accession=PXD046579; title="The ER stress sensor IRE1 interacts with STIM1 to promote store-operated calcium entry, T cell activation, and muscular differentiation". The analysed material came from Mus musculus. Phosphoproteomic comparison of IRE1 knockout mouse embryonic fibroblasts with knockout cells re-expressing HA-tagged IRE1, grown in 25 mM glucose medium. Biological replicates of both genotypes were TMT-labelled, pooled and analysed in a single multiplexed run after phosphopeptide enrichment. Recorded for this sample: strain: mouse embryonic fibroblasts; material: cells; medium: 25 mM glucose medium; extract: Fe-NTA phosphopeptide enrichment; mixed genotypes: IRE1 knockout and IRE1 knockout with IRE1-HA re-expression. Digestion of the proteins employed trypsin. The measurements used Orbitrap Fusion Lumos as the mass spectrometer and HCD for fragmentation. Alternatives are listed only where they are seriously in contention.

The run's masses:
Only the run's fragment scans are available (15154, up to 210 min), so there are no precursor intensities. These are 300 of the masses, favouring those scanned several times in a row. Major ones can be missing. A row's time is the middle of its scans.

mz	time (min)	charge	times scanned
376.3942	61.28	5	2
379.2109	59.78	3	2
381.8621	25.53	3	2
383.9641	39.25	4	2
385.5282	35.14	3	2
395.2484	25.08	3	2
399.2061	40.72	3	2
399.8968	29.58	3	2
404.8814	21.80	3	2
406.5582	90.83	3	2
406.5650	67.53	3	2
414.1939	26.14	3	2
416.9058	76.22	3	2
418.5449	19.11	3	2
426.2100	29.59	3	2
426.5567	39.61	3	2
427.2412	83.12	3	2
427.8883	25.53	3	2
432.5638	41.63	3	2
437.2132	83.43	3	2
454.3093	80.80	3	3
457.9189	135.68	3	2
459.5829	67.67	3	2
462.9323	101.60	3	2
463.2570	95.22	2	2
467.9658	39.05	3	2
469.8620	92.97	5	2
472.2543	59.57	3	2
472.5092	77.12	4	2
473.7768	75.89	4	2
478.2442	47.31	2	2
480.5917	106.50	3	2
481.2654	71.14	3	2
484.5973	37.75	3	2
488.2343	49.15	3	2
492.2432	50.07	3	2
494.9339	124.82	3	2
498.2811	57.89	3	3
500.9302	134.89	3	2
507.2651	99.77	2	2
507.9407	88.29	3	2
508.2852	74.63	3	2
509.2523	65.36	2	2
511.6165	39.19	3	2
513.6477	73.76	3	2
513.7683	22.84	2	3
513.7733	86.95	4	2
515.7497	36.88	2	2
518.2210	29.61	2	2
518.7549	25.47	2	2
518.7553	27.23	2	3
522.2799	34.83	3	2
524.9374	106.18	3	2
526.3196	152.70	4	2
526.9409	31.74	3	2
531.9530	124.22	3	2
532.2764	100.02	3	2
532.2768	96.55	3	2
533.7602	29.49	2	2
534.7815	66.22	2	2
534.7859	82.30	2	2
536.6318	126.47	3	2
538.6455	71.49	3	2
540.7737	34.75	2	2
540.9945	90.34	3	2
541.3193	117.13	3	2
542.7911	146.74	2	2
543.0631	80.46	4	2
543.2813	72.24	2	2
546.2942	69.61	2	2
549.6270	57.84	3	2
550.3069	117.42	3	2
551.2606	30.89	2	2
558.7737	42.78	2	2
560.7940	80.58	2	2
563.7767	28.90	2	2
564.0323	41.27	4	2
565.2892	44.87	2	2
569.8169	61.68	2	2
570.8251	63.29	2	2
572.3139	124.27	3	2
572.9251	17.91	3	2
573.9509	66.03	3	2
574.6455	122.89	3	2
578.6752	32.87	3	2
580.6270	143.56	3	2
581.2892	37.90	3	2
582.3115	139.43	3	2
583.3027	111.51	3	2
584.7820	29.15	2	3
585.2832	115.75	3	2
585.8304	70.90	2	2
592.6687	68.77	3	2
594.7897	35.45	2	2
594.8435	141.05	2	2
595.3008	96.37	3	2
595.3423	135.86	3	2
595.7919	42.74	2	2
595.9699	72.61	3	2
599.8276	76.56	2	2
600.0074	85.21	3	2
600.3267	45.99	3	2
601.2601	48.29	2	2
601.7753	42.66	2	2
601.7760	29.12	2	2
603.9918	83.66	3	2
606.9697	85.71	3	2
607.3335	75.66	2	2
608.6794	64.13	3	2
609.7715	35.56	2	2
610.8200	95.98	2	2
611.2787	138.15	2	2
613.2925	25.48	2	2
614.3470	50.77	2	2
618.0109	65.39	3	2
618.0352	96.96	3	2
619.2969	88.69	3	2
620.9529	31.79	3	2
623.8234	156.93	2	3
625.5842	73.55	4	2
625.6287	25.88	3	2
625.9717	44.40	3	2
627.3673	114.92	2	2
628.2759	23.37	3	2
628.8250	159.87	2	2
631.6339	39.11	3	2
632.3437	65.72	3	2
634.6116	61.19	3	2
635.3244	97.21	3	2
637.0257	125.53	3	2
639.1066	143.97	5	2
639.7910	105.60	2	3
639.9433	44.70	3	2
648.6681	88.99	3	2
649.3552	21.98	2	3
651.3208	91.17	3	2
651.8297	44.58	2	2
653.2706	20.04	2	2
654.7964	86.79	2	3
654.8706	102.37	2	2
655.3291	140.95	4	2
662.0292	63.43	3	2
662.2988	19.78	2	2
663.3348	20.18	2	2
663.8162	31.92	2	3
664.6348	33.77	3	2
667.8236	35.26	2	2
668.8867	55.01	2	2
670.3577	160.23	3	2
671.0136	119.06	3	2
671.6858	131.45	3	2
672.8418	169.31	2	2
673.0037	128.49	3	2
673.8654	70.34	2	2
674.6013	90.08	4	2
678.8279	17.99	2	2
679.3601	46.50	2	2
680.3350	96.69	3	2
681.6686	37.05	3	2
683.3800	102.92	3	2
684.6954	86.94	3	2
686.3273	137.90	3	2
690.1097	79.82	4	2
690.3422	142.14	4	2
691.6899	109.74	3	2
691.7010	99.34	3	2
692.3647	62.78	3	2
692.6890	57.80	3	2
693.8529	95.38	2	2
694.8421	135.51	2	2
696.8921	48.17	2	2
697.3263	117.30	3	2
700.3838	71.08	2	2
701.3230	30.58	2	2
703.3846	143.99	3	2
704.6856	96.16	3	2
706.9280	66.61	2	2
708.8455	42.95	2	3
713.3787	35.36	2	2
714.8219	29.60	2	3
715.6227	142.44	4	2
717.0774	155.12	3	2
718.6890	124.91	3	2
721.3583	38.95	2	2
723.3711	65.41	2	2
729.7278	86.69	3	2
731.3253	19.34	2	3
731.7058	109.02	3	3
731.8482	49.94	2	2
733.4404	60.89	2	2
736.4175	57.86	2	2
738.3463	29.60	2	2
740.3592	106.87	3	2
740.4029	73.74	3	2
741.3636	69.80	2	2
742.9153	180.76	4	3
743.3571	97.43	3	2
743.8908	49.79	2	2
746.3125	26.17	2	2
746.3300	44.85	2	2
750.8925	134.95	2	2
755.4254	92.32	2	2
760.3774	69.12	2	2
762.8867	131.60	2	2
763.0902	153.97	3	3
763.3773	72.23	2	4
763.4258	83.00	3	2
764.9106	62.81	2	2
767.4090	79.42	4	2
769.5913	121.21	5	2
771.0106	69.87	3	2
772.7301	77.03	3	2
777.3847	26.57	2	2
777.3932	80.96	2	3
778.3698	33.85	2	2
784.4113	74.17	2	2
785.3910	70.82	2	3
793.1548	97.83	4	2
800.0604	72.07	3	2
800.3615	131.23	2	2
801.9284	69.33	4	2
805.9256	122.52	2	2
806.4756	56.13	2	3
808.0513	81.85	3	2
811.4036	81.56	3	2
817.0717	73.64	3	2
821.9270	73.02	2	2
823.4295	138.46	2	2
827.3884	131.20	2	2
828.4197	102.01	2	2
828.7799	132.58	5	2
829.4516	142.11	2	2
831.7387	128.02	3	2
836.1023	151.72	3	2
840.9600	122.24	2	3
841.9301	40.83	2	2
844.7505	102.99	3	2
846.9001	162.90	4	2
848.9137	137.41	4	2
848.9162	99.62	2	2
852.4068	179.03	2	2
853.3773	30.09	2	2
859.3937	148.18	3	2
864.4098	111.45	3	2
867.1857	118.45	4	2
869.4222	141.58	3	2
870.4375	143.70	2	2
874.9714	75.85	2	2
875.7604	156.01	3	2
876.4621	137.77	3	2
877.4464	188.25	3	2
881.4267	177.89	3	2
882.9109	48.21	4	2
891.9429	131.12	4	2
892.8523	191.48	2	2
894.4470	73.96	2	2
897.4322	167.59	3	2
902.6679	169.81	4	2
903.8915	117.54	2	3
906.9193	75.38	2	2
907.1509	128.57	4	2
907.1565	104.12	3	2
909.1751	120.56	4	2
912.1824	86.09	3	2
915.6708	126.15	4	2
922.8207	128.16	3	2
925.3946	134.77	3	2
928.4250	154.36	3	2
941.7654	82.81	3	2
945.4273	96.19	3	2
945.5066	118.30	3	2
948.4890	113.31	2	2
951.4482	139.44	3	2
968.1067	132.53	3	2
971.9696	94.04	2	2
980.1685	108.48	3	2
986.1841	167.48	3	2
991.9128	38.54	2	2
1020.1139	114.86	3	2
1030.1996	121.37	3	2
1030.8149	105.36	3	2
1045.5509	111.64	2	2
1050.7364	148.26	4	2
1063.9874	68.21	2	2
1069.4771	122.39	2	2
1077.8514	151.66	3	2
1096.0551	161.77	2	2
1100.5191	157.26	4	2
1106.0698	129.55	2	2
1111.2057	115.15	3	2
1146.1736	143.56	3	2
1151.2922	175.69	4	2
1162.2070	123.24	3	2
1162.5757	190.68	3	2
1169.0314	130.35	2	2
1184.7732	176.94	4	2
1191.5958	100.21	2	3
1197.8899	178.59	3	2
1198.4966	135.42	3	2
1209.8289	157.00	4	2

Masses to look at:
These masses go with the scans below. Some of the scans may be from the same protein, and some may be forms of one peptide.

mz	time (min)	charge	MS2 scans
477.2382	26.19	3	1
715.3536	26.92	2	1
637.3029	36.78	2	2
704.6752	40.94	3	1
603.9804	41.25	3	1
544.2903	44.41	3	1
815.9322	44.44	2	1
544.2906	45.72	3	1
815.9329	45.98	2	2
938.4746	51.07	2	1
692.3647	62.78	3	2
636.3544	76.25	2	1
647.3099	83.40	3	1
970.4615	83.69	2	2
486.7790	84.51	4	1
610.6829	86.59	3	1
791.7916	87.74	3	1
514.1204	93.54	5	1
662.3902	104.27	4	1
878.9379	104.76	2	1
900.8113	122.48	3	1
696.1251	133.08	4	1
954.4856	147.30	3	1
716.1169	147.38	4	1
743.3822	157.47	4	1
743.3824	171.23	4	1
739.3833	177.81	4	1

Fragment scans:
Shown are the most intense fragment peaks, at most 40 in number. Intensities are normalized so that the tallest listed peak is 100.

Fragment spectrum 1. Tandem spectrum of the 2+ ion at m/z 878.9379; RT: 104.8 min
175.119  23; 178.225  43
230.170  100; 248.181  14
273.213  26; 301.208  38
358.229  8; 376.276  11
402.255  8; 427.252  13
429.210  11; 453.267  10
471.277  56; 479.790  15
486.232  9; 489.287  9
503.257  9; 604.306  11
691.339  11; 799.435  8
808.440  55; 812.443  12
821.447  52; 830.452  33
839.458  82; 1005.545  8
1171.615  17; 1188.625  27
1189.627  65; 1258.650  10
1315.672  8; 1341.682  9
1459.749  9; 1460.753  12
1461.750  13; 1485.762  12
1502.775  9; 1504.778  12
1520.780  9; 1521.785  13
ID: (tmt)-ATS(ph)PSTLVSTGPSSR
Chance of being right: 95%
Peaks accounted for:
y1	175.119
cleaved tag	230.170
a1	273.213
b1	301.208
b2	402.255
y4-NH3	429.210
b3-H3PO4	471.277
y5-NH3	486.232
y5	503.257
y6	604.306
y7	691.339
y12	1188.625

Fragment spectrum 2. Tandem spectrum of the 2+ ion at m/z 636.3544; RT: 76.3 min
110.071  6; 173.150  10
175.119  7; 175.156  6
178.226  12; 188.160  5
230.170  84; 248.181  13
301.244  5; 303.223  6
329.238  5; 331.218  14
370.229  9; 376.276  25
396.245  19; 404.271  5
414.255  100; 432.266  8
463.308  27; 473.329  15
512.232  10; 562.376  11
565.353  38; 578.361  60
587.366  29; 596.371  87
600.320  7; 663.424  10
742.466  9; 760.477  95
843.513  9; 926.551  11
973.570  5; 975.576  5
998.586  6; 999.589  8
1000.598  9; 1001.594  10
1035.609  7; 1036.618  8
ID: (tmt)-TT(ph)PTVSK(tmt)
Chance of being right: 99%
Peaks accounted for:
cleaved tag	230.170
a1	303.223
b1	331.218
y1	376.276
b2-H3PO4	414.255
y2	463.308
b2	512.232
y3	562.376
parent-H3PO4²⁺	587.366
y4	663.424
y5-H2O	742.466
y5	760.477
y6-H3PO4	843.513

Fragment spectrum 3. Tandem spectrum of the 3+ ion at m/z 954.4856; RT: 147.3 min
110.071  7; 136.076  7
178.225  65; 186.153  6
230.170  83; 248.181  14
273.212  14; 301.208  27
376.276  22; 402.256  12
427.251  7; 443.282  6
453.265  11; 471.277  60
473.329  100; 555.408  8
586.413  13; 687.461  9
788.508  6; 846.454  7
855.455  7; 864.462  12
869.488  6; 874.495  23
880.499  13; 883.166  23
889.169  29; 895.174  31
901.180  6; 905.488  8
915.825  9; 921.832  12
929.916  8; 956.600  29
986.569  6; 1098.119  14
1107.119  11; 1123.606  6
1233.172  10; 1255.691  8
ID: (tmt)-ATS(ph)PSTLVSTGPSSRS(ph)PATTLPK(tmt)
Chance of being right: 65%
Also possible: (tmt)-ATS(ph)PSTLVS(ph)TGPSSRSPATTLPK(tmt), 5%; (tmt)-ATS(ph)PSTLVSTGPSS(ph)RSPATTLPK(tmt), 5%; (tmt)-ATS(ph)PSTLVSTGPS(ph)SRSPATTLPK(tmt), 5%
The fragments leave the site open.
Peaks accounted for (top candidate):
cleaved tag	230.170
a1	273.212
b1	301.208
y1	376.276
b2	402.256
b3-H3PO4	471.277
y2	473.329
y3	586.413
y4	687.461
y5	788.508
b7-H3PO4	869.488
parent-H3PO4³⁺	921.832
y7	956.600
y20-H3PO4²⁺	1098.119
y8	1123.606

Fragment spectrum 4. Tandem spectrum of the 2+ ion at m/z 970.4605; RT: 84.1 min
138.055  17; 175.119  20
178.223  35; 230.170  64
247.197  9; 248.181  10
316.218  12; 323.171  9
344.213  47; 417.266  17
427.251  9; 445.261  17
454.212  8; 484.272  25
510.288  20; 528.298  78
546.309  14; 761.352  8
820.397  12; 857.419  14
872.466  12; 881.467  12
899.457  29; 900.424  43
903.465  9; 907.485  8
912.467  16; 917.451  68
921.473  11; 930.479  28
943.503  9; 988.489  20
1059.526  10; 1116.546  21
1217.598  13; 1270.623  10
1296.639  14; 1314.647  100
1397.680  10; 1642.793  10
ID: (tmt)-NTT(ph)PTGAAPPAGMTSTR
Chance of being right: 95%
Peaks accounted for:
y1	175.119
cleaved tag	230.170
a1	316.218
int PPAG	323.171
b1	344.213
a2	417.266
b2-H2O	427.251
b2	445.261
int PPAGM	454.212
b3-H3PO4	528.298
y8	820.397
y9-NH3	900.424
y9	917.451
parent-H3PO4²⁺	921.473
y10	988.489
y11	1059.526
y12	1116.546
y14-H2O	1296.639
y14	1314.647
y15-H3PO4	1397.680

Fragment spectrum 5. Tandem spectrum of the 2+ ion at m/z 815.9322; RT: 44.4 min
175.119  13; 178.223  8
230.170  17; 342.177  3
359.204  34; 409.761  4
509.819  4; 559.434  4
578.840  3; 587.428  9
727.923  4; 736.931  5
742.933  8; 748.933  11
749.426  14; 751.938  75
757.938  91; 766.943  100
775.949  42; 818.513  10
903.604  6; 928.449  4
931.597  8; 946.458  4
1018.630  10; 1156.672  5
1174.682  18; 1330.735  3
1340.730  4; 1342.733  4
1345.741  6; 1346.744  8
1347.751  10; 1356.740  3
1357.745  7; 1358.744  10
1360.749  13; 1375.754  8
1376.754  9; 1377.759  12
ID: (tmt)-K(tmt)SGSISSS(ph)PSR
Chance of being right: 85%
Also possible: (tmt)-K(tmt)SGSISS(ph)SPSR, 10%
The fragments leave the site open.
Peaks accounted for (top candidate):
y1	175.119
cleaved tag	230.170
y3-NH3	342.177
y3	359.204
b6²⁺	509.819
a1	559.434
b1	587.428
parent-H3PO4²⁺	766.943
b4	818.513
a5	903.604
b5	931.597
y10-H3PO4	946.458
b6	1018.630
b8-H3PO4	1174.682

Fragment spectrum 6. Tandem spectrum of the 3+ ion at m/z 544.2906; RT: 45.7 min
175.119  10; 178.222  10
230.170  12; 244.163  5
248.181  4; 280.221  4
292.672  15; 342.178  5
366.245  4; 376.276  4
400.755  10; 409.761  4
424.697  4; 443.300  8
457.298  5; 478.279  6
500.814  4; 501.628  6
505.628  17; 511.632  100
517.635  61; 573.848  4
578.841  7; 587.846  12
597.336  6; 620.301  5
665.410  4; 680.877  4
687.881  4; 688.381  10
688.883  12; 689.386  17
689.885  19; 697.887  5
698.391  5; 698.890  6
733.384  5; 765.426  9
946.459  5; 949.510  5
ID: (tmt)-K(tmt)SGS(ph)ISSSPSR
Chance of being right: 90%
Also possible: (tmt)-K(tmt)S(ph)GSISSSPSR, 5%
The fragments leave the site open.
Peaks accounted for (top candidate):
y1	175.119
cleaved tag	230.170
y3-NH3	342.178
b3²⁺	366.245
b4-H3PO4²⁺	400.755
b5-H3PO4²⁺	457.298
b6-H3PO4²⁺	500.814
parent-H3PO4³⁺	511.632
b8-H3PO4²⁺	587.846
y6	620.301
y7	733.384
y10-H3PO4	946.459

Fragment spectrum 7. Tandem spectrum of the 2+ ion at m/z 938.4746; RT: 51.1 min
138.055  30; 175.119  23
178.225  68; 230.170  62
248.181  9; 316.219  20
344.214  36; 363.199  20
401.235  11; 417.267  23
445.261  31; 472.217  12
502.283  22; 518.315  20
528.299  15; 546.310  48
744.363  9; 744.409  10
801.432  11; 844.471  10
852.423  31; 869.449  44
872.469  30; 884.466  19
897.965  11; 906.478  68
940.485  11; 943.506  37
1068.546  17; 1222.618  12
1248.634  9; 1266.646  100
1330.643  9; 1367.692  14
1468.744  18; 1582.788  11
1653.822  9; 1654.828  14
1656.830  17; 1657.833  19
Against scan 4, the neutral mass is about 63.97 Da lighter. Recurring here: scan 4's b1, b2 and y1.
ID: (tmt)-NTTPTGAAPPAGM(ox)TSTR
Chance of being right: 99%
Peaks accounted for:
y1	175.119
cleaved tag	230.170
a1	316.219
b1	344.214
y3	363.199
a2	417.267
b2	445.261
a3	518.315
b3-H2O	528.299
b3	546.310
b5	744.409
b6	801.432
a7	844.471
y9-CH4SO	869.449
b7	872.469
parent-CH4SO²⁺	906.478
y10-CH4SO	940.485
b8	943.506
y12-CH4SO	1068.546
b12-NH3	1248.634
y14-CH4SO	1266.646
y14	1330.643
y15-CH4SO	1367.692
y16-CH4SO	1468.744
b15-H2O	1582.788

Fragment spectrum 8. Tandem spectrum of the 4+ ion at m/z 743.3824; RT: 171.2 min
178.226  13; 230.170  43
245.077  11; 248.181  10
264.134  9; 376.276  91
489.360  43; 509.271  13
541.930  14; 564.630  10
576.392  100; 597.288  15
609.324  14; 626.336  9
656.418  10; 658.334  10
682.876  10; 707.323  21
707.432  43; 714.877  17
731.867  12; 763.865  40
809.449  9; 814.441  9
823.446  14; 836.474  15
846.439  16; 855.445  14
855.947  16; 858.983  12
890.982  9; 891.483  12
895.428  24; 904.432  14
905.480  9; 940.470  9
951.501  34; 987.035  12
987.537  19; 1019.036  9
ID: (tmt)-RM(ox)S(ph)LEGREELPPSVLDEMSLK(tmt)
Chance of being right: 99%
Peaks accounted for:
cleaved tag	230.170
int DE	245.077
y1	376.276
y2	489.360
b11³⁺	541.930
y3	576.392
int PPSVLD	609.324
b9-H3PO4²⁺	658.334
b9²⁺	707.323
y4	707.432
b10-H3PO4²⁺	714.877
b10²⁺	763.865
y5	836.474
b13-H3PO4²⁺	855.445
b13-H3PO4²⁺ isotope	855.947
b13-H2O²⁺	895.428
b13²⁺	904.432
y6	951.501
b16-H3PO4²⁺	1019.036

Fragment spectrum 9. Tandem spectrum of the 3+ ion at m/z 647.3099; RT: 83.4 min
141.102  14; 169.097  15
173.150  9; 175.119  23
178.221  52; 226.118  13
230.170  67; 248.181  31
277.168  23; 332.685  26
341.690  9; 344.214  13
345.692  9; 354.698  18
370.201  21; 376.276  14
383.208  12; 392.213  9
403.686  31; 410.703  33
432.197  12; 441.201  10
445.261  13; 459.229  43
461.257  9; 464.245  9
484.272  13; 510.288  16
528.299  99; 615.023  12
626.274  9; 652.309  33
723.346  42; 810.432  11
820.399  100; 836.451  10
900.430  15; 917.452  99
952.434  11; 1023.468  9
Same neutral mass as scan 4, at another charge. The peaks in common include that scan's b1, b2, y1, y8 and y9.
ID: (tmt)-NTT(ph)PTGAAPPAGMTSTR
Chance of being right: 95%
Peaks accounted for:
int AP-CO	141.102
int AP	169.097
y1	175.119
int PAG	226.118
cleaved tag	230.170
b1	344.214
y8²⁺	410.703
b2	445.261
y9²⁺	459.229
y4	464.245
b3-H3PO4	528.299
b3	626.274
y6	652.309
y7	723.346
y8	820.399
y9-NH3	900.430
y9	917.452
b7	952.434
b8	1023.468

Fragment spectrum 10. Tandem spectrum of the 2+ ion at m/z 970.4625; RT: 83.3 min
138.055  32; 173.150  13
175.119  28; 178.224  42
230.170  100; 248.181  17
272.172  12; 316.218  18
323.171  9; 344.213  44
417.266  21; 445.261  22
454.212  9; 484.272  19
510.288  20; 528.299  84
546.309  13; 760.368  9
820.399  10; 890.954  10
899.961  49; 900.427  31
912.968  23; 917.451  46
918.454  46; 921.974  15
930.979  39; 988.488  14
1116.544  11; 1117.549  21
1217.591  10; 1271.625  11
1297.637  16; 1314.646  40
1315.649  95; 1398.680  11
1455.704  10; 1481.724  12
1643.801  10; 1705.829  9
The same neutral mass as scan 9, in a different charge state and at about the same time. Shared peaks include that scan's b1, b2, y1, y8 and y9.
ID: (tmt)-NTT(ph)PTGAAPPAGMTSTR
Chance of being right: 98%
Peaks accounted for:
y1	175.119
cleaved tag	230.170
a1	316.218
int PPAG	323.171
b1	344.213
a2	417.266
b2	445.261
int PPAGM	454.212
b3-H3PO4	528.299
y8	820.399
y9-NH3	900.427
y9	917.451
y9 isotope	918.454
y10	988.488
y12	1116.544
y14	1314.646

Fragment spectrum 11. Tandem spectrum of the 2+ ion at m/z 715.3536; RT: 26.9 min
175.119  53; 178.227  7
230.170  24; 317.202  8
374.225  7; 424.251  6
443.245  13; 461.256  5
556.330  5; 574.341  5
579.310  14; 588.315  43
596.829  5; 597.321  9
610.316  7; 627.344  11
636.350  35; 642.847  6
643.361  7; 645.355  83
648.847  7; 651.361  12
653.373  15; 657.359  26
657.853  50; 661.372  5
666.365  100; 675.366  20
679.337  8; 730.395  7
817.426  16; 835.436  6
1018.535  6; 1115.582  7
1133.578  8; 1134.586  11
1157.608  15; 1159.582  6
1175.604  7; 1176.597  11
ID: (tmt)-SGSISSSPS(ph)RR
Chance of being right: 90%
Peaks accounted for:
y1	175.119
cleaved tag	230.170
b1	317.202
b2	374.225
b3-H2O	443.245
b3	461.256
b4-H2O	556.330
b4	574.341
b10-H3PO4²⁺	579.310
b5-H2O	643.361
b5	661.372
parent-H3PO4²⁺	666.365
b6-H2O	730.395
b7-H2O	817.426
b7	835.436
b10-H3PO4	1157.608

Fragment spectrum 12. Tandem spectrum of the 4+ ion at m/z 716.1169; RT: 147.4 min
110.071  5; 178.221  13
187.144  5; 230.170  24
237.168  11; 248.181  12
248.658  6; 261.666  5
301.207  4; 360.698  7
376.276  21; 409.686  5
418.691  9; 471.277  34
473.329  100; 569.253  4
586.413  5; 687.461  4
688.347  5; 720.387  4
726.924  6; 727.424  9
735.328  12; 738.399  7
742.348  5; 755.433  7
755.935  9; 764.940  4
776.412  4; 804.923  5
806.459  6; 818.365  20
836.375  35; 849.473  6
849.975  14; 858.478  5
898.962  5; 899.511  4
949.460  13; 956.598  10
ID: (tmt)-ATS(ph)PS(ph)TLVSTGPSSRSPATTLPK(tmt)
Chance of being right: 40%
Also possible: (tmt)-ATS(ph)PSTLVSTGPSSRS(ph)PATTLPK(tmt), 25%; (tmt)-ATS(ph)PSTLVSTGPS(ph)SRSPATTLPK(tmt), 5%; (tmt)-ATS(ph)PST(ph)LVSTGPSSRSPATTLPK(tmt), 5%
The fragments leave the site open.
Peaks accounted for (top candidate):
cleaved tag	230.170
y2²⁺	237.168
b1	301.207
y1	376.276
b3-H3PO4	471.277
y2	473.329
b3	569.253
y3	586.413
y4	687.461
y12-H2O²⁺	726.924
y12-H2O²⁺ isotope	727.424
b5-H3PO4	735.328
y13-H2O²⁺	755.433
y13-H2O²⁺ isotope	755.935
b6-H3PO4	836.375
y15-H2O²⁺	849.473
y15²⁺	858.478
b7-H3PO4	949.460
y7	956.598

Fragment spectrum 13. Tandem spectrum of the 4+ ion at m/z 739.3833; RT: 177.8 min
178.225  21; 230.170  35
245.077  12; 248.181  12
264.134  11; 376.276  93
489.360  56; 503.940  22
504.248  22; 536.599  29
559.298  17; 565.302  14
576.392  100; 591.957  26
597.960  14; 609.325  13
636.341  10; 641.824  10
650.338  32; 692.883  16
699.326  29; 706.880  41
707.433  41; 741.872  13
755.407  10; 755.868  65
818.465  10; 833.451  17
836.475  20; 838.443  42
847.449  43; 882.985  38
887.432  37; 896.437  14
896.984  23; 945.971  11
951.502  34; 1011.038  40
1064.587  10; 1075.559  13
Relative to scan 8, this peptide measures about 16.00 Da lighter. Recurring here: scan 8's y1, y2, y3, y4, y5 and y6. Moved by the same mass, divided by the ion's charge: scan 8's b9²⁺ to 699.326, b10²⁺ to 755.868, b11³⁺ to 536.599, b13²⁺ to 896.437.
ID: (tmt)-RMS(ph)LEGREELPPSVLDEMSLK(tmt)
Chance of being right: 99%
Peaks accounted for:
cleaved tag	230.170
int DE	245.077
y1	376.276
y2	489.360
b10³⁺	504.248
b11³⁺	536.599
y3	576.392
b13³⁺	597.960
int PPSVLD	609.325
b9-H3PO4²⁺	650.338
b9²⁺	699.326
b10-H3PO4²⁺	706.880
y4	707.433
b11-H3PO4²⁺	755.407
b10²⁺	755.868
y5-H2O	818.465
y5	836.475
b13-H3PO4²⁺	847.449
b13-H2O²⁺	887.432
b13²⁺	896.437
b14-H3PO4²⁺	896.984
b14²⁺	945.971
y6	951.502
b16-H3PO4²⁺	1011.038
y7	1064.587
b17-H3PO4²⁺	1075.559

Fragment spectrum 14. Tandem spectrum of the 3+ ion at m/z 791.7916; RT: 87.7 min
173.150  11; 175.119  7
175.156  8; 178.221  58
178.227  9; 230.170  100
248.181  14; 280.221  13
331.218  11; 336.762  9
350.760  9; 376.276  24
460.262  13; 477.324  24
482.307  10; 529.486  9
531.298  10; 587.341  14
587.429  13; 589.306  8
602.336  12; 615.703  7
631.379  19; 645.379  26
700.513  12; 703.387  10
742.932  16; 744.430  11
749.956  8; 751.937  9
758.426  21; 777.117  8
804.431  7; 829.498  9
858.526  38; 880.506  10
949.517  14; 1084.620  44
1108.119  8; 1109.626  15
ID: (tmt)-TEAATTAGK(tmt)PEPNAVTK(tmt)
Chance of being right: 99%
Peaks accounted for:
cleaved tag	230.170
b1	331.218
y1	376.276
b2	460.262
y2	477.324
b3	531.298
b4	602.336
b9²⁺	645.379
b5	703.387
y10²⁺	749.956
b11²⁺	758.426
b6	804.431
y6	858.526
y8	1084.620

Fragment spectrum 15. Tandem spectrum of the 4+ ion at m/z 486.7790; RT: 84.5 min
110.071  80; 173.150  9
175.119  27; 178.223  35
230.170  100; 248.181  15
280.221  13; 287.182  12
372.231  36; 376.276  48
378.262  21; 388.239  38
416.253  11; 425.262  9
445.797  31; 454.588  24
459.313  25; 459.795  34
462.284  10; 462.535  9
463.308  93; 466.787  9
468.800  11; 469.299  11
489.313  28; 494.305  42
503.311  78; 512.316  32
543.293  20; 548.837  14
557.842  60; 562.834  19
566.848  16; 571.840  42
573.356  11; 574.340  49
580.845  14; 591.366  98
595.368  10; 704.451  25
ID: (tmt)-K(tmt)VS(ph)YSHIQSK(tmt)
Chance of being right: 95%
Peaks accounted for:
immonium H	110.071
cleaved tag	230.170
y3-H2O²⁺	287.182
y1	376.276
b3-H3PO4²⁺	378.262
b4-H3PO4²⁺	459.795
parent-H3PO4⁴⁺	462.284
parent-H3PO4⁴⁺ isotope	462.535
y2	463.308
b5-H3PO4²⁺	503.311
b5-H2O²⁺	543.293
b6-H3PO4²⁺	571.840
y3-H2O	573.356
y3-NH3	574.340
y3	591.366
y4	704.451

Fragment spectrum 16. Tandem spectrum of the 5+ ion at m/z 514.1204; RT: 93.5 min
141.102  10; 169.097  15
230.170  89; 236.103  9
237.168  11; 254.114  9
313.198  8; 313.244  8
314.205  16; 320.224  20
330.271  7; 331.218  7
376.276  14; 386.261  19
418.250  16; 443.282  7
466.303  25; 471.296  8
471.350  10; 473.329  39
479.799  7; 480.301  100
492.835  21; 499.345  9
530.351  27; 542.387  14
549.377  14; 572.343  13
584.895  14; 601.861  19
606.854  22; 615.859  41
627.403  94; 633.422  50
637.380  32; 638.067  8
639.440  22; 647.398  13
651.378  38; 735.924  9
ID: (tmt)-TSPSK(tmt)PSSAPALK(tmt)PGPK(tmt)
Chance of being right: 99%
Peaks accounted for:
int AP-CO	141.102
int AP	169.097
cleaved tag	230.170
y2²⁺	237.168
y4²⁺	314.205
b1	331.218
y1	376.276
b2	418.250
b5-H2O²⁺	471.296
int LK(tmt)	471.350
y2	473.329
b5²⁺	480.301
y5²⁺	492.835
y3	530.351
int ALK(tmt)	542.387
y6²⁺	549.377
b7²⁺	572.343
y7²⁺	584.895
b8-H2O²⁺	606.854
b8²⁺	615.859
y4	627.403
y8²⁺	633.422
int PALK(tmt)	639.440
b13³⁺	647.398
b9²⁺	651.378

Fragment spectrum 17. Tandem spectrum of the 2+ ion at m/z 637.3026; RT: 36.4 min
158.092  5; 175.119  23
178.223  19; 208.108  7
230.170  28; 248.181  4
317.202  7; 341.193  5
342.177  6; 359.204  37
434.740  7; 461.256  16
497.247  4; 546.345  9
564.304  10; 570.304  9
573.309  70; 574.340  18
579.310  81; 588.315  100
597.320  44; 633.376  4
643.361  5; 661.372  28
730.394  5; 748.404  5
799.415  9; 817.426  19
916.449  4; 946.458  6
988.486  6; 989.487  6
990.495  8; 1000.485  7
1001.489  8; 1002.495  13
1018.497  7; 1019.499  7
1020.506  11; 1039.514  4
Relative to scan 11, this peptide measures about 156.10 Da lighter. Recurring here: scan 11's b1, b3, b4, b5 and y1.
ID: (tmt)-SGSISSS(ph)PSR
Chance of being right: 98%
Peaks accounted for:
y1-NH3	158.092
y1	175.119
cleaved tag	230.170
b1	317.202
y3-H2O	341.193
y3-NH3	342.177
y3	359.204
b3	461.256
a4	546.345
b4	574.340
parent-H3PO4²⁺	588.315
a5	633.376
b5-H2O	643.361
b5	661.372
b6-H2O	730.394
b6	748.404
b7-H3PO4	817.426

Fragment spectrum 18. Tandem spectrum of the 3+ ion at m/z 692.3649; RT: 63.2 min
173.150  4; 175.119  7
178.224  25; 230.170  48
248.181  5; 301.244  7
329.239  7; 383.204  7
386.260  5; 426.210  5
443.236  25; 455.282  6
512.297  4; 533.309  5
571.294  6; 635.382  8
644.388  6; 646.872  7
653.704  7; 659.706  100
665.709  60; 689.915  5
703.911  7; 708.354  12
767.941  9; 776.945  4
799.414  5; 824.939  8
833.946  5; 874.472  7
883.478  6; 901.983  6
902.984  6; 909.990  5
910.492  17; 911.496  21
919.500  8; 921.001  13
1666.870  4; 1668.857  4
ID: (tmt)-VGS(ph)TENIK(tmt)HQPGGGR
Chance of being right: 85%
Also possible: (tmt)-VGST(ph)ENIK(tmt)HQPGGGR, 10%
The fragments leave the site open.
Peaks accounted for (top candidate):
y1	175.119
cleaved tag	230.170
a1	301.244
b1	329.239
b2	386.260
y5-NH3	426.210
y5	443.236
b3-H3PO4	455.282
y8²⁺	533.309
y6	571.294
b8-H3PO4²⁺	635.382
y10²⁺	646.872
parent-H3PO4³⁺	659.706
b9-H3PO4²⁺	703.911
y7	708.354
b10-H3PO4²⁺	767.941
b6-H3PO4	799.414
y14-H3PO4²⁺	824.939

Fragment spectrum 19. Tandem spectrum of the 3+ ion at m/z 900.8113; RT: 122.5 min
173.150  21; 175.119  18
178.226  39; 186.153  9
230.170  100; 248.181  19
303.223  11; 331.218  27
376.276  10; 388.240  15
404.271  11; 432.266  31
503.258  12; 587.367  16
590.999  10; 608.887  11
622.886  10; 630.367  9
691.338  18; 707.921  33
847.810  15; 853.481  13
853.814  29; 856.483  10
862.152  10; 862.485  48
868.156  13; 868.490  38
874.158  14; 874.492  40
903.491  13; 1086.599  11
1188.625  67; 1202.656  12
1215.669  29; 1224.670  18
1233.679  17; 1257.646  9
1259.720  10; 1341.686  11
Compared with scan 1, the neutral mass is about 943.55 Da heavier. Shared peaks include scan 1's y1, y5, y7 and y12.
ID: (tmt)-TTPTVSK(tmt)ATS(ph)PSTLVSTGPSSR
Chance of being right: 95%
Peaks accounted for:
y1	175.119
cleaved tag	230.170
a1	303.223
b1	331.218
a2	404.271
b2	432.266
y5	503.258
b7²⁺	587.367
b8²⁺	622.886
b4	630.367
y7	691.338
b10-H3PO4²⁺	707.921
parent-H3PO4³⁺	868.156
parent-H3PO4³⁺ isotope	868.490
y9	903.491
y12	1188.625
y13-H3PO4	1257.646

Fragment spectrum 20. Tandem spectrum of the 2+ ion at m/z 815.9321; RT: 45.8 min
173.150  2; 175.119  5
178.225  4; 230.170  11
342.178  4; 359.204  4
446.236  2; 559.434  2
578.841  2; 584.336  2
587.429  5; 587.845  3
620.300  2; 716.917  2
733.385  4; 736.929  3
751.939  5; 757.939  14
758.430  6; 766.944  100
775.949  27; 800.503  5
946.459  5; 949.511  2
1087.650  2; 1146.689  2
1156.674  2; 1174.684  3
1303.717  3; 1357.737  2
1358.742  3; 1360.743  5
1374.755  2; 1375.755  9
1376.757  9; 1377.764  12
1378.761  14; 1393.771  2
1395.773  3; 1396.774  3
The same precursor as scan 5. A modification may sit on another residue here, which would move the fragments between the two sites. Shared peaks include scan 5's b1, y1 and y3.
ID: (tmt)-K(tmt)SGS(ph)ISSSPSR
Chance of being right: 70%
Also possible: (tmt)-K(tmt)S(ph)GSISSSPSR, 25%
The fragments leave the site open.
Peaks accounted for (top candidate):
y1	175.119
cleaved tag	230.170
y3-NH3	342.178
y3	359.204
y4	446.236
a1	559.434
b1	587.429
b8-H3PO4²⁺	587.845
y6	620.300
y7	733.385
parent-H3PO4²⁺	766.944
b4-H3PO4	800.503
y10-H3PO4	946.459
b7-H3PO4	1087.650
b8-H3PO4	1174.684

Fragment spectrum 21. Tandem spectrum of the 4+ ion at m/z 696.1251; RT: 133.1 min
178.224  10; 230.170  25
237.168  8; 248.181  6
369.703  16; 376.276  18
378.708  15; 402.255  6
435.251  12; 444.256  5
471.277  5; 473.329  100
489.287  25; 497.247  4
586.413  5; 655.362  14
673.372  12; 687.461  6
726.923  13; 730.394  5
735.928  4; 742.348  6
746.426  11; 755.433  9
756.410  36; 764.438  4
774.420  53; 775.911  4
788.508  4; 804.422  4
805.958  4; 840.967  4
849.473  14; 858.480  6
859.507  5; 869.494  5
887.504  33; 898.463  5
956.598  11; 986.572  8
ID: (tmt)-ATSPSTLVSTGPSSRS(ph)PATTLPK(tmt)
Chance of being right: 65%
Also possible: (tmt)-ATSPSTLVSTGPS(ph)SRSPATTLPK(tmt), 15%; (tmt)-ATSPSTLVSTGPSS(ph)RSPATTLPK(tmt), 15%
The fragments leave the site open.
Peaks accounted for (top candidate):
cleaved tag	230.170
y2²⁺	237.168
y1	376.276
b2	402.255
b3-H2O	471.277
y2	473.329
b3	489.287
y3	586.413
b5-H2O	655.362
b5	673.372
y4	687.461
y12-H3PO4²⁺	726.923
a6	746.426
y13-H3PO4²⁺	755.433
b6-H2O	756.410
b6	774.420
y12²⁺	775.911
y5	788.508
y13²⁺	804.422
y14-H3PO4²⁺	805.958
y15-H3PO4²⁺	849.473
a7	859.507
b7-H2O	869.494
b7	887.504
y15²⁺	898.463
y7	956.598
b8	986.572

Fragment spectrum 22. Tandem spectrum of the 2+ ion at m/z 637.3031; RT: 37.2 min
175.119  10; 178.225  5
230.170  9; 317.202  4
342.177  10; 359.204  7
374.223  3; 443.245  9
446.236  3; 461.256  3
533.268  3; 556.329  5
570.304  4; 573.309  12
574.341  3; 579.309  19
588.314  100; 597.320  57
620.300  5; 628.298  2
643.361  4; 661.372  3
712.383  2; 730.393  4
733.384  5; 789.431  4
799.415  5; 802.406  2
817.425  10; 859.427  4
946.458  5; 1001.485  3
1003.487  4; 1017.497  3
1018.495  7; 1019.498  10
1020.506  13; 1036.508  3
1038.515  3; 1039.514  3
The same precursor as scan 17. A modification may sit on another residue here, which would move the fragments between the two sites. Shared peaks include that scan's b1, y1 and y3.
ID: (tmt)-SGS(ph)ISSSPSR
Chance of being right: 75%
Also possible: (tmt)-SGSIS(ph)SSPSR, 10%; (tmt)-SGSISS(ph)SPSR, 10%
The fragments leave the site open.
Peaks accounted for (top candidate):
y1	175.119
cleaved tag	230.170
b1	317.202
y3-NH3	342.177
y3	359.204
b2	374.223
b3-H3PO4	443.245
y4	446.236
y5	533.268
b4-H3PO4	556.329
parent-H3PO4²⁺	588.314
y6	620.300
parent-H2O²⁺	628.298
b5-H3PO4	643.361
b6-H3PO4	730.393
y7	733.384
y8-H3PO4	802.406
b7-H3PO4	817.425
y9-H3PO4	859.427

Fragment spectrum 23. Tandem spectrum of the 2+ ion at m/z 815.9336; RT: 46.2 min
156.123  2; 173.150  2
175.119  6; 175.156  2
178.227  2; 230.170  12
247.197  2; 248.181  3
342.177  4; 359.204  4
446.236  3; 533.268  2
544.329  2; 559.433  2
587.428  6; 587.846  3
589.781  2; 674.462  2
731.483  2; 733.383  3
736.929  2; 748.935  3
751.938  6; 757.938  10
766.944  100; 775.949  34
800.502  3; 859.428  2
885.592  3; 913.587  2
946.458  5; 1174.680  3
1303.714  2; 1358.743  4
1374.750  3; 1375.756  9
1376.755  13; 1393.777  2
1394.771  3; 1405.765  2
The same precursor as scan 5, but 2 min later. A modification may sit on another residue here, which would move the fragments between the two sites. The peaks in common include that scan's b1, y1 and y3.
ID: (tmt)-K(tmt)SGS(ph)ISSSPSR
Chance of being right: 98%
Peaks accounted for:
y1	175.119
cleaved tag	230.170
y3-NH3	342.177
y3	359.204
y4	446.236
y5	533.268
b7-H3PO4²⁺	544.329
a1	559.433
b1	587.428
b8-H3PO4²⁺	587.846
b2	674.462
b3	731.483
y7	733.383
parent-H3PO4²⁺	766.944
b4-H3PO4	800.502
y9-H3PO4	859.428
b5-H3PO4	913.587
y10-H3PO4	946.458
b8-H3PO4	1174.680

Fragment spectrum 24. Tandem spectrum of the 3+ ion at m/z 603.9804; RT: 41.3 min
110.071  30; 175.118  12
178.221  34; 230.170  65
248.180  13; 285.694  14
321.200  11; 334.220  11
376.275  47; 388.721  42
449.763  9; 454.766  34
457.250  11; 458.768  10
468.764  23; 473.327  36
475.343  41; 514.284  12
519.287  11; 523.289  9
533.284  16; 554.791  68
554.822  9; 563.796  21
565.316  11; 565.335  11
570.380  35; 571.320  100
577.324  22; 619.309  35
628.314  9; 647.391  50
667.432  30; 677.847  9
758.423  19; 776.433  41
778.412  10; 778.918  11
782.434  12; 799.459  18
ID: (tmt)-RS(ph)VSASHEGDVK(tmt)
Chance of being right: 55%
Also possible: (tmt)-RSVS(ph)ASHEGDVK(tmt), 40%
The fragments leave the site open.
Peaks accounted for (top candidate):
immonium H	110.071
cleaved tag	230.170
b4-H3PO4²⁺	321.200
y1	376.275
y5²⁺	388.721
y6²⁺	457.250
b7-H3PO4²⁺	468.764
y2	475.343
b8-H3PO4²⁺	533.284
parent-H3PO4³⁺	571.320
b10-H3PO4²⁺	619.309
y4	647.391
y5-H2O	758.423
y5	776.433
b6-H3PO4	799.459

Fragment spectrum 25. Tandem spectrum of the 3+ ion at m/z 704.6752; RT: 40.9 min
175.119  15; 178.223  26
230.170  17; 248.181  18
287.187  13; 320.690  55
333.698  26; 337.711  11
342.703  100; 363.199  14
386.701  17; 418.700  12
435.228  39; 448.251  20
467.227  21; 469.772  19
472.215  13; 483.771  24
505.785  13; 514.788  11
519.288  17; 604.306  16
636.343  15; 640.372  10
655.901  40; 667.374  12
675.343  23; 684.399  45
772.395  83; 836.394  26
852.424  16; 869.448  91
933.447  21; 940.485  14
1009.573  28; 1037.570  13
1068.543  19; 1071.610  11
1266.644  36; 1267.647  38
ID: (tmt)-RNTT(ph)PTGAAPPAGM(ox)TSTR
Chance of being right: 80%
Also possible: (tmt)-RNT(ph)TPTGAAPPAGM(ox)TSTR, 5%
The fragments leave the site open.
Peaks accounted for (top candidate):
y1	175.119
cleaved tag	230.170
b4-H3PO4²⁺	342.703
y3	363.199
y8-CH4SO²⁺	386.701
y8²⁺	418.700
y9-CH4SO²⁺	435.228
y9²⁺	467.227
b8-H3PO4²⁺	505.785
y6-CH4SO	604.306
y7-CH4SO	675.343
b4-H3PO4	684.399
y8-CH4SO	772.395
y8	836.394
y9-CH4SO	869.448
y9	933.447
y10-CH4SO	940.485
y12-CH4SO	1068.543
y14-CH4SO	1266.644
y14-CH4SO isotope	1267.647

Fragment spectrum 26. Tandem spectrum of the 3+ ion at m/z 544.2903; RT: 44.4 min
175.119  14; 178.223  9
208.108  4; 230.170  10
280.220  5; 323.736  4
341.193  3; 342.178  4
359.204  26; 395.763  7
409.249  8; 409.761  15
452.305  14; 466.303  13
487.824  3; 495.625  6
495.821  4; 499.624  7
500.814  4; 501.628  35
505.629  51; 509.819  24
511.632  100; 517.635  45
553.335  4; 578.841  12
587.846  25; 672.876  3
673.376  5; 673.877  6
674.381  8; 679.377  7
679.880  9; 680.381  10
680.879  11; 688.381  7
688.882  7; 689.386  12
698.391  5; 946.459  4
The same neutral mass as scan 5, at another charge and at about the same time. The peaks in common include that scan's b6²⁺, y1 and y3.
ID: (tmt)-K(tmt)SGSISSS(ph)PSR
Chance of being right: 95%
Peaks accounted for:
y1	175.119
cleaved tag	230.170
y3-H2O	341.193
y3-NH3	342.178
y3	359.204
b4²⁺	409.761
b5²⁺	466.303
b6-H2O²⁺	500.814
b6²⁺	509.819
parent-H3PO4³⁺	511.632
b7²⁺	553.335
b8-H3PO4²⁺	587.846
y10-H3PO4	946.459

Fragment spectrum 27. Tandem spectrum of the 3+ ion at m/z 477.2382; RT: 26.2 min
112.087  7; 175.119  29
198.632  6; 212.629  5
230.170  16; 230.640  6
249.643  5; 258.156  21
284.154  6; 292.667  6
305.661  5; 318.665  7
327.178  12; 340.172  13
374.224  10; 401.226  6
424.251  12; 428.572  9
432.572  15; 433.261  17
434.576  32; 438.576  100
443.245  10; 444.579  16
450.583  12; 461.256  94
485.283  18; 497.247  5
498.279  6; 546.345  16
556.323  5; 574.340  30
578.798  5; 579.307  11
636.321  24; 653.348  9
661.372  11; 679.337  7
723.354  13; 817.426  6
Same neutral mass as scan 11, in a different charge state. A modification may sit on another residue here, which would move the fragments between the two sites. The peaks in common include that scan's b2, b3, b4, b5 and y1.
ID: (tmt)-SGSISSS(ph)PSRR
Chance of being right: 95%
Peaks accounted for:
immonium R-NH3	112.087
y1	175.119
cleaved tag	230.170
y4-NH3²⁺	249.643
y4²⁺	258.156
y5-H3PO4²⁺	292.667
b2	374.224
y3-NH3	401.226
a3	433.261
b3-H2O	443.245
parent-H3PO4³⁺	444.579
b3	461.256
y4-NH3	498.279
a4	546.345
b4	574.340
b10-H3PO4²⁺	579.307
b5	661.372
b7-H3PO4	817.426

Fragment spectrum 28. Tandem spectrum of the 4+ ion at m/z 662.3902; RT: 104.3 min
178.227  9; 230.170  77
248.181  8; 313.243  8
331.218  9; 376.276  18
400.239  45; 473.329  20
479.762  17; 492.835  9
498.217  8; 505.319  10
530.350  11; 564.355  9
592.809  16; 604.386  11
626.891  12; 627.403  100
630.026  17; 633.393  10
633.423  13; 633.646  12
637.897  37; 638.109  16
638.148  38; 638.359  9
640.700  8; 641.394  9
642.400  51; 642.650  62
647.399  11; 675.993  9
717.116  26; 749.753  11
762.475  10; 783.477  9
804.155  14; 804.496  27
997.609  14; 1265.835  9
Against scan 16, the neutral mass is about 79.97 Da heavier. The peaks in common include scan 16's b1, y1, y2, y3, y4, y5²⁺ and y8²⁺. Shifted by that mass: scan 16's b2 to 498.217.
ID: (tmt)-TS(ph)PSK(tmt)PSSAPALK(tmt)PGPK(tmt)
Chance of being right: 98%
Peaks accounted for:
cleaved tag	230.170
b1	331.218
y1	376.276
b2-H3PO4	400.239
y2	473.329
y5²⁺	492.835
b2	498.217
y3	530.350
y4	627.403
y8²⁺	633.423
parent-H3PO4⁴⁺	637.897
parent-H3PO4⁴⁺ isotope	638.148
y15³⁺	717.116
y12²⁺	804.496
y8	1265.835

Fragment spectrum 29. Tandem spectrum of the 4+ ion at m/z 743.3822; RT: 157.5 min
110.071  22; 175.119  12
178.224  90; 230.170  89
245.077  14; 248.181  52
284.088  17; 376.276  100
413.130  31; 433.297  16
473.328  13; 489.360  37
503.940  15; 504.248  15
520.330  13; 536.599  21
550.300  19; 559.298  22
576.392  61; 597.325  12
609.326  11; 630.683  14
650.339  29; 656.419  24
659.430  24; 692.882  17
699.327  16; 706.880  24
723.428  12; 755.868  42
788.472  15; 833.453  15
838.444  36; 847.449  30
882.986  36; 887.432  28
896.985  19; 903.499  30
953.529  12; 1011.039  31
Same precursor as scan 8, but 14 min earlier. A modification may sit on another residue here, which would move the fragments between the two sites. The peaks in common include that scan's y1, y2 and y3.
ID: (tmt)-RMS(ph)LEGREELPPSVLDEM(ox)SLK(tmt)
Chance of being right: 99%
Peaks accounted for:
cleaved tag	230.170
int DE	245.077
y1	376.276
y2	489.360
b10³⁺	504.248
b11³⁺	536.599
y3	576.392
int PPSVLD	609.326
b9-H3PO4²⁺	650.339
y4-CH4SO	659.430
b9²⁺	699.327
b10-H3PO4²⁺	706.880
y4	723.428
b10²⁺	755.868
y5-CH4SO	788.472
b13-H3PO4²⁺	847.449
b13-H2O²⁺	887.432
b14-H3PO4²⁺	896.985
y6-CH4SO	903.499
b15-H3PO4²⁺	953.529
b16-H3PO4²⁺	1011.039

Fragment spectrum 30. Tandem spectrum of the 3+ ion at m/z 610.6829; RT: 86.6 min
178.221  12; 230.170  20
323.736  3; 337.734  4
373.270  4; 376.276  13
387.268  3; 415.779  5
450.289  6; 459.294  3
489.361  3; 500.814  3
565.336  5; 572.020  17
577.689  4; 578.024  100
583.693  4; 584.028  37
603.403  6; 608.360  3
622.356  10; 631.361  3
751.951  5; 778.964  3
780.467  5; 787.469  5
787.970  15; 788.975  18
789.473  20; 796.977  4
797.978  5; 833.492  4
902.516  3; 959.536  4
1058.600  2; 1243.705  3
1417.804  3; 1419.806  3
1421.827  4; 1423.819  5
ID: (tmt)-SK(tmt)VGS(ph)TENIK(tmt)
Chance of being right: 95%
Peaks accounted for:
cleaved tag	230.170
b2²⁺	337.734
y1	376.276
b3²⁺	387.268
b4²⁺	415.779
b5-H3PO4²⁺	450.289
y2	489.361
b6-H3PO4²⁺	500.814
b7-H3PO4²⁺	565.336
parent-H3PO4³⁺	578.024
y3	603.403
b8-H3PO4²⁺	622.356
y5	833.492
y6-H3PO4	902.516
y7-H3PO4	959.536
y8-H3PO4	1058.600
b8-H3PO4	1243.705

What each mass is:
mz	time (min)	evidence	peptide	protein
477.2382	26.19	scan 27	(tmt)-SGSISSS(ph)PSRR	Lbr
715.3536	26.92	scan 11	(tmt)-SGSISSSPS(ph)RR	Lbr
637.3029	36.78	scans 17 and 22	(tmt)-SGSISSS(ph)PSR	Lbr
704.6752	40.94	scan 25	(tmt)-RNTT(ph)PTGAAPPAGM(ox)TSTR (site uncertain)	Map4
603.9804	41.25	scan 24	(tmt)-RS(ph)VSASHEGDVK(tmt) (site uncertain)	Lbr
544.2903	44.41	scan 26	(tmt)-K(tmt)SGSISSS(ph)PSR	Lbr
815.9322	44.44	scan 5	(tmt)-K(tmt)SGSISSS(ph)PSR (site uncertain)	Lbr
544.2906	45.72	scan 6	(tmt)-K(tmt)SGS(ph)ISSSPSR (site uncertain)	Lbr
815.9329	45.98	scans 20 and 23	(tmt)-K(tmt)SGS(ph)ISSSPSR	Lbr
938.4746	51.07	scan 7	(tmt)-NTTPTGAAPPAGM(ox)TSTR	Map4
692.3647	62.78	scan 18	(tmt)-VGS(ph)TENIK(tmt)HQPGGGR (site uncertain)	Map4
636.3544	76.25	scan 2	(tmt)-TT(ph)PTVSK(tmt)	Map4
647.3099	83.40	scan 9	(tmt)-NTT(ph)PTGAAPPAGMTSTR	Map4
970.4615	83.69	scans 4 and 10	(tmt)-NTT(ph)PTGAAPPAGMTSTR	Map4
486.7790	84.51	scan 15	(tmt)-K(tmt)VS(ph)YSHIQSK(tmt)	Map4
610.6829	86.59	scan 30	(tmt)-SK(tmt)VGS(ph)TENIK(tmt)	Map4
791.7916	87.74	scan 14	(tmt)-TEAATTAGK(tmt)PEPNAVTK(tmt)	Map4
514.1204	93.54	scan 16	(tmt)-TSPSK(tmt)PSSAPALK(tmt)PGPK(tmt)	Map4
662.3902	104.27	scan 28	(tmt)-TS(ph)PSK(tmt)PSSAPALK(tmt)PGPK(tmt)	Map4
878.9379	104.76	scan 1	(tmt)-ATS(ph)PSTLVSTGPSSR	Map4
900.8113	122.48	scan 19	(tmt)-TTPTVSK(tmt)ATS(ph)PSTLVSTGPSSR	Map4
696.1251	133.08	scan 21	(tmt)-ATSPSTLVSTGPSSRS(ph)PATTLPK(tmt) (site uncertain)	Map4
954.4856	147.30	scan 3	(tmt)-ATS(ph)PSTLVSTGPSSRS(ph)PATTLPK(tmt) (site uncertain)	Map4
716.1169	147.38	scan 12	(tmt)-ATS(ph)PS(ph)TLVSTGPSSRSPATTLPK(tmt) (only a guess)	Map4, if the peptide is right
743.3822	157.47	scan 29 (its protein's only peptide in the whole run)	(tmt)-RMS(ph)LEGREELPPSVLDEM(ox)SLK(tmt)	Casp8 (rests on one peptide)
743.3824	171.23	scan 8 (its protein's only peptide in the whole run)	(tmt)-RM(ox)S(ph)LEGREELPPSVLDEMSLK(tmt)	Casp8 (rests on one peptide)
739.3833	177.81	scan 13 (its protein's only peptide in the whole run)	(tmt)-RMS(ph)LEGREELPPSVLDEMSLK(tmt)	Casp8 (rests on one peptide)

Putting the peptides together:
- Scans 1, 2, 3, 4, 7, 9, 10, 14, 15, 16, 18, 19, 21, 25, 28 and 30: 11 peptides of Microtubule-associated protein 4 (Map4, P27546). These scans cover residues 759-805, 844-861, 910-926, 933-949 and 971-980 of its 1125 residues. Scan 12 may belong here too.
- Scans 5, 6, 11, 17, 20, 22, 23, 24, 26 and 27: 4 peptides of Delta(14)-sterol reductase LBR (Lbr, Q3U9G9). These scans cover residues 64-75 and 100-111 of its 626 residues.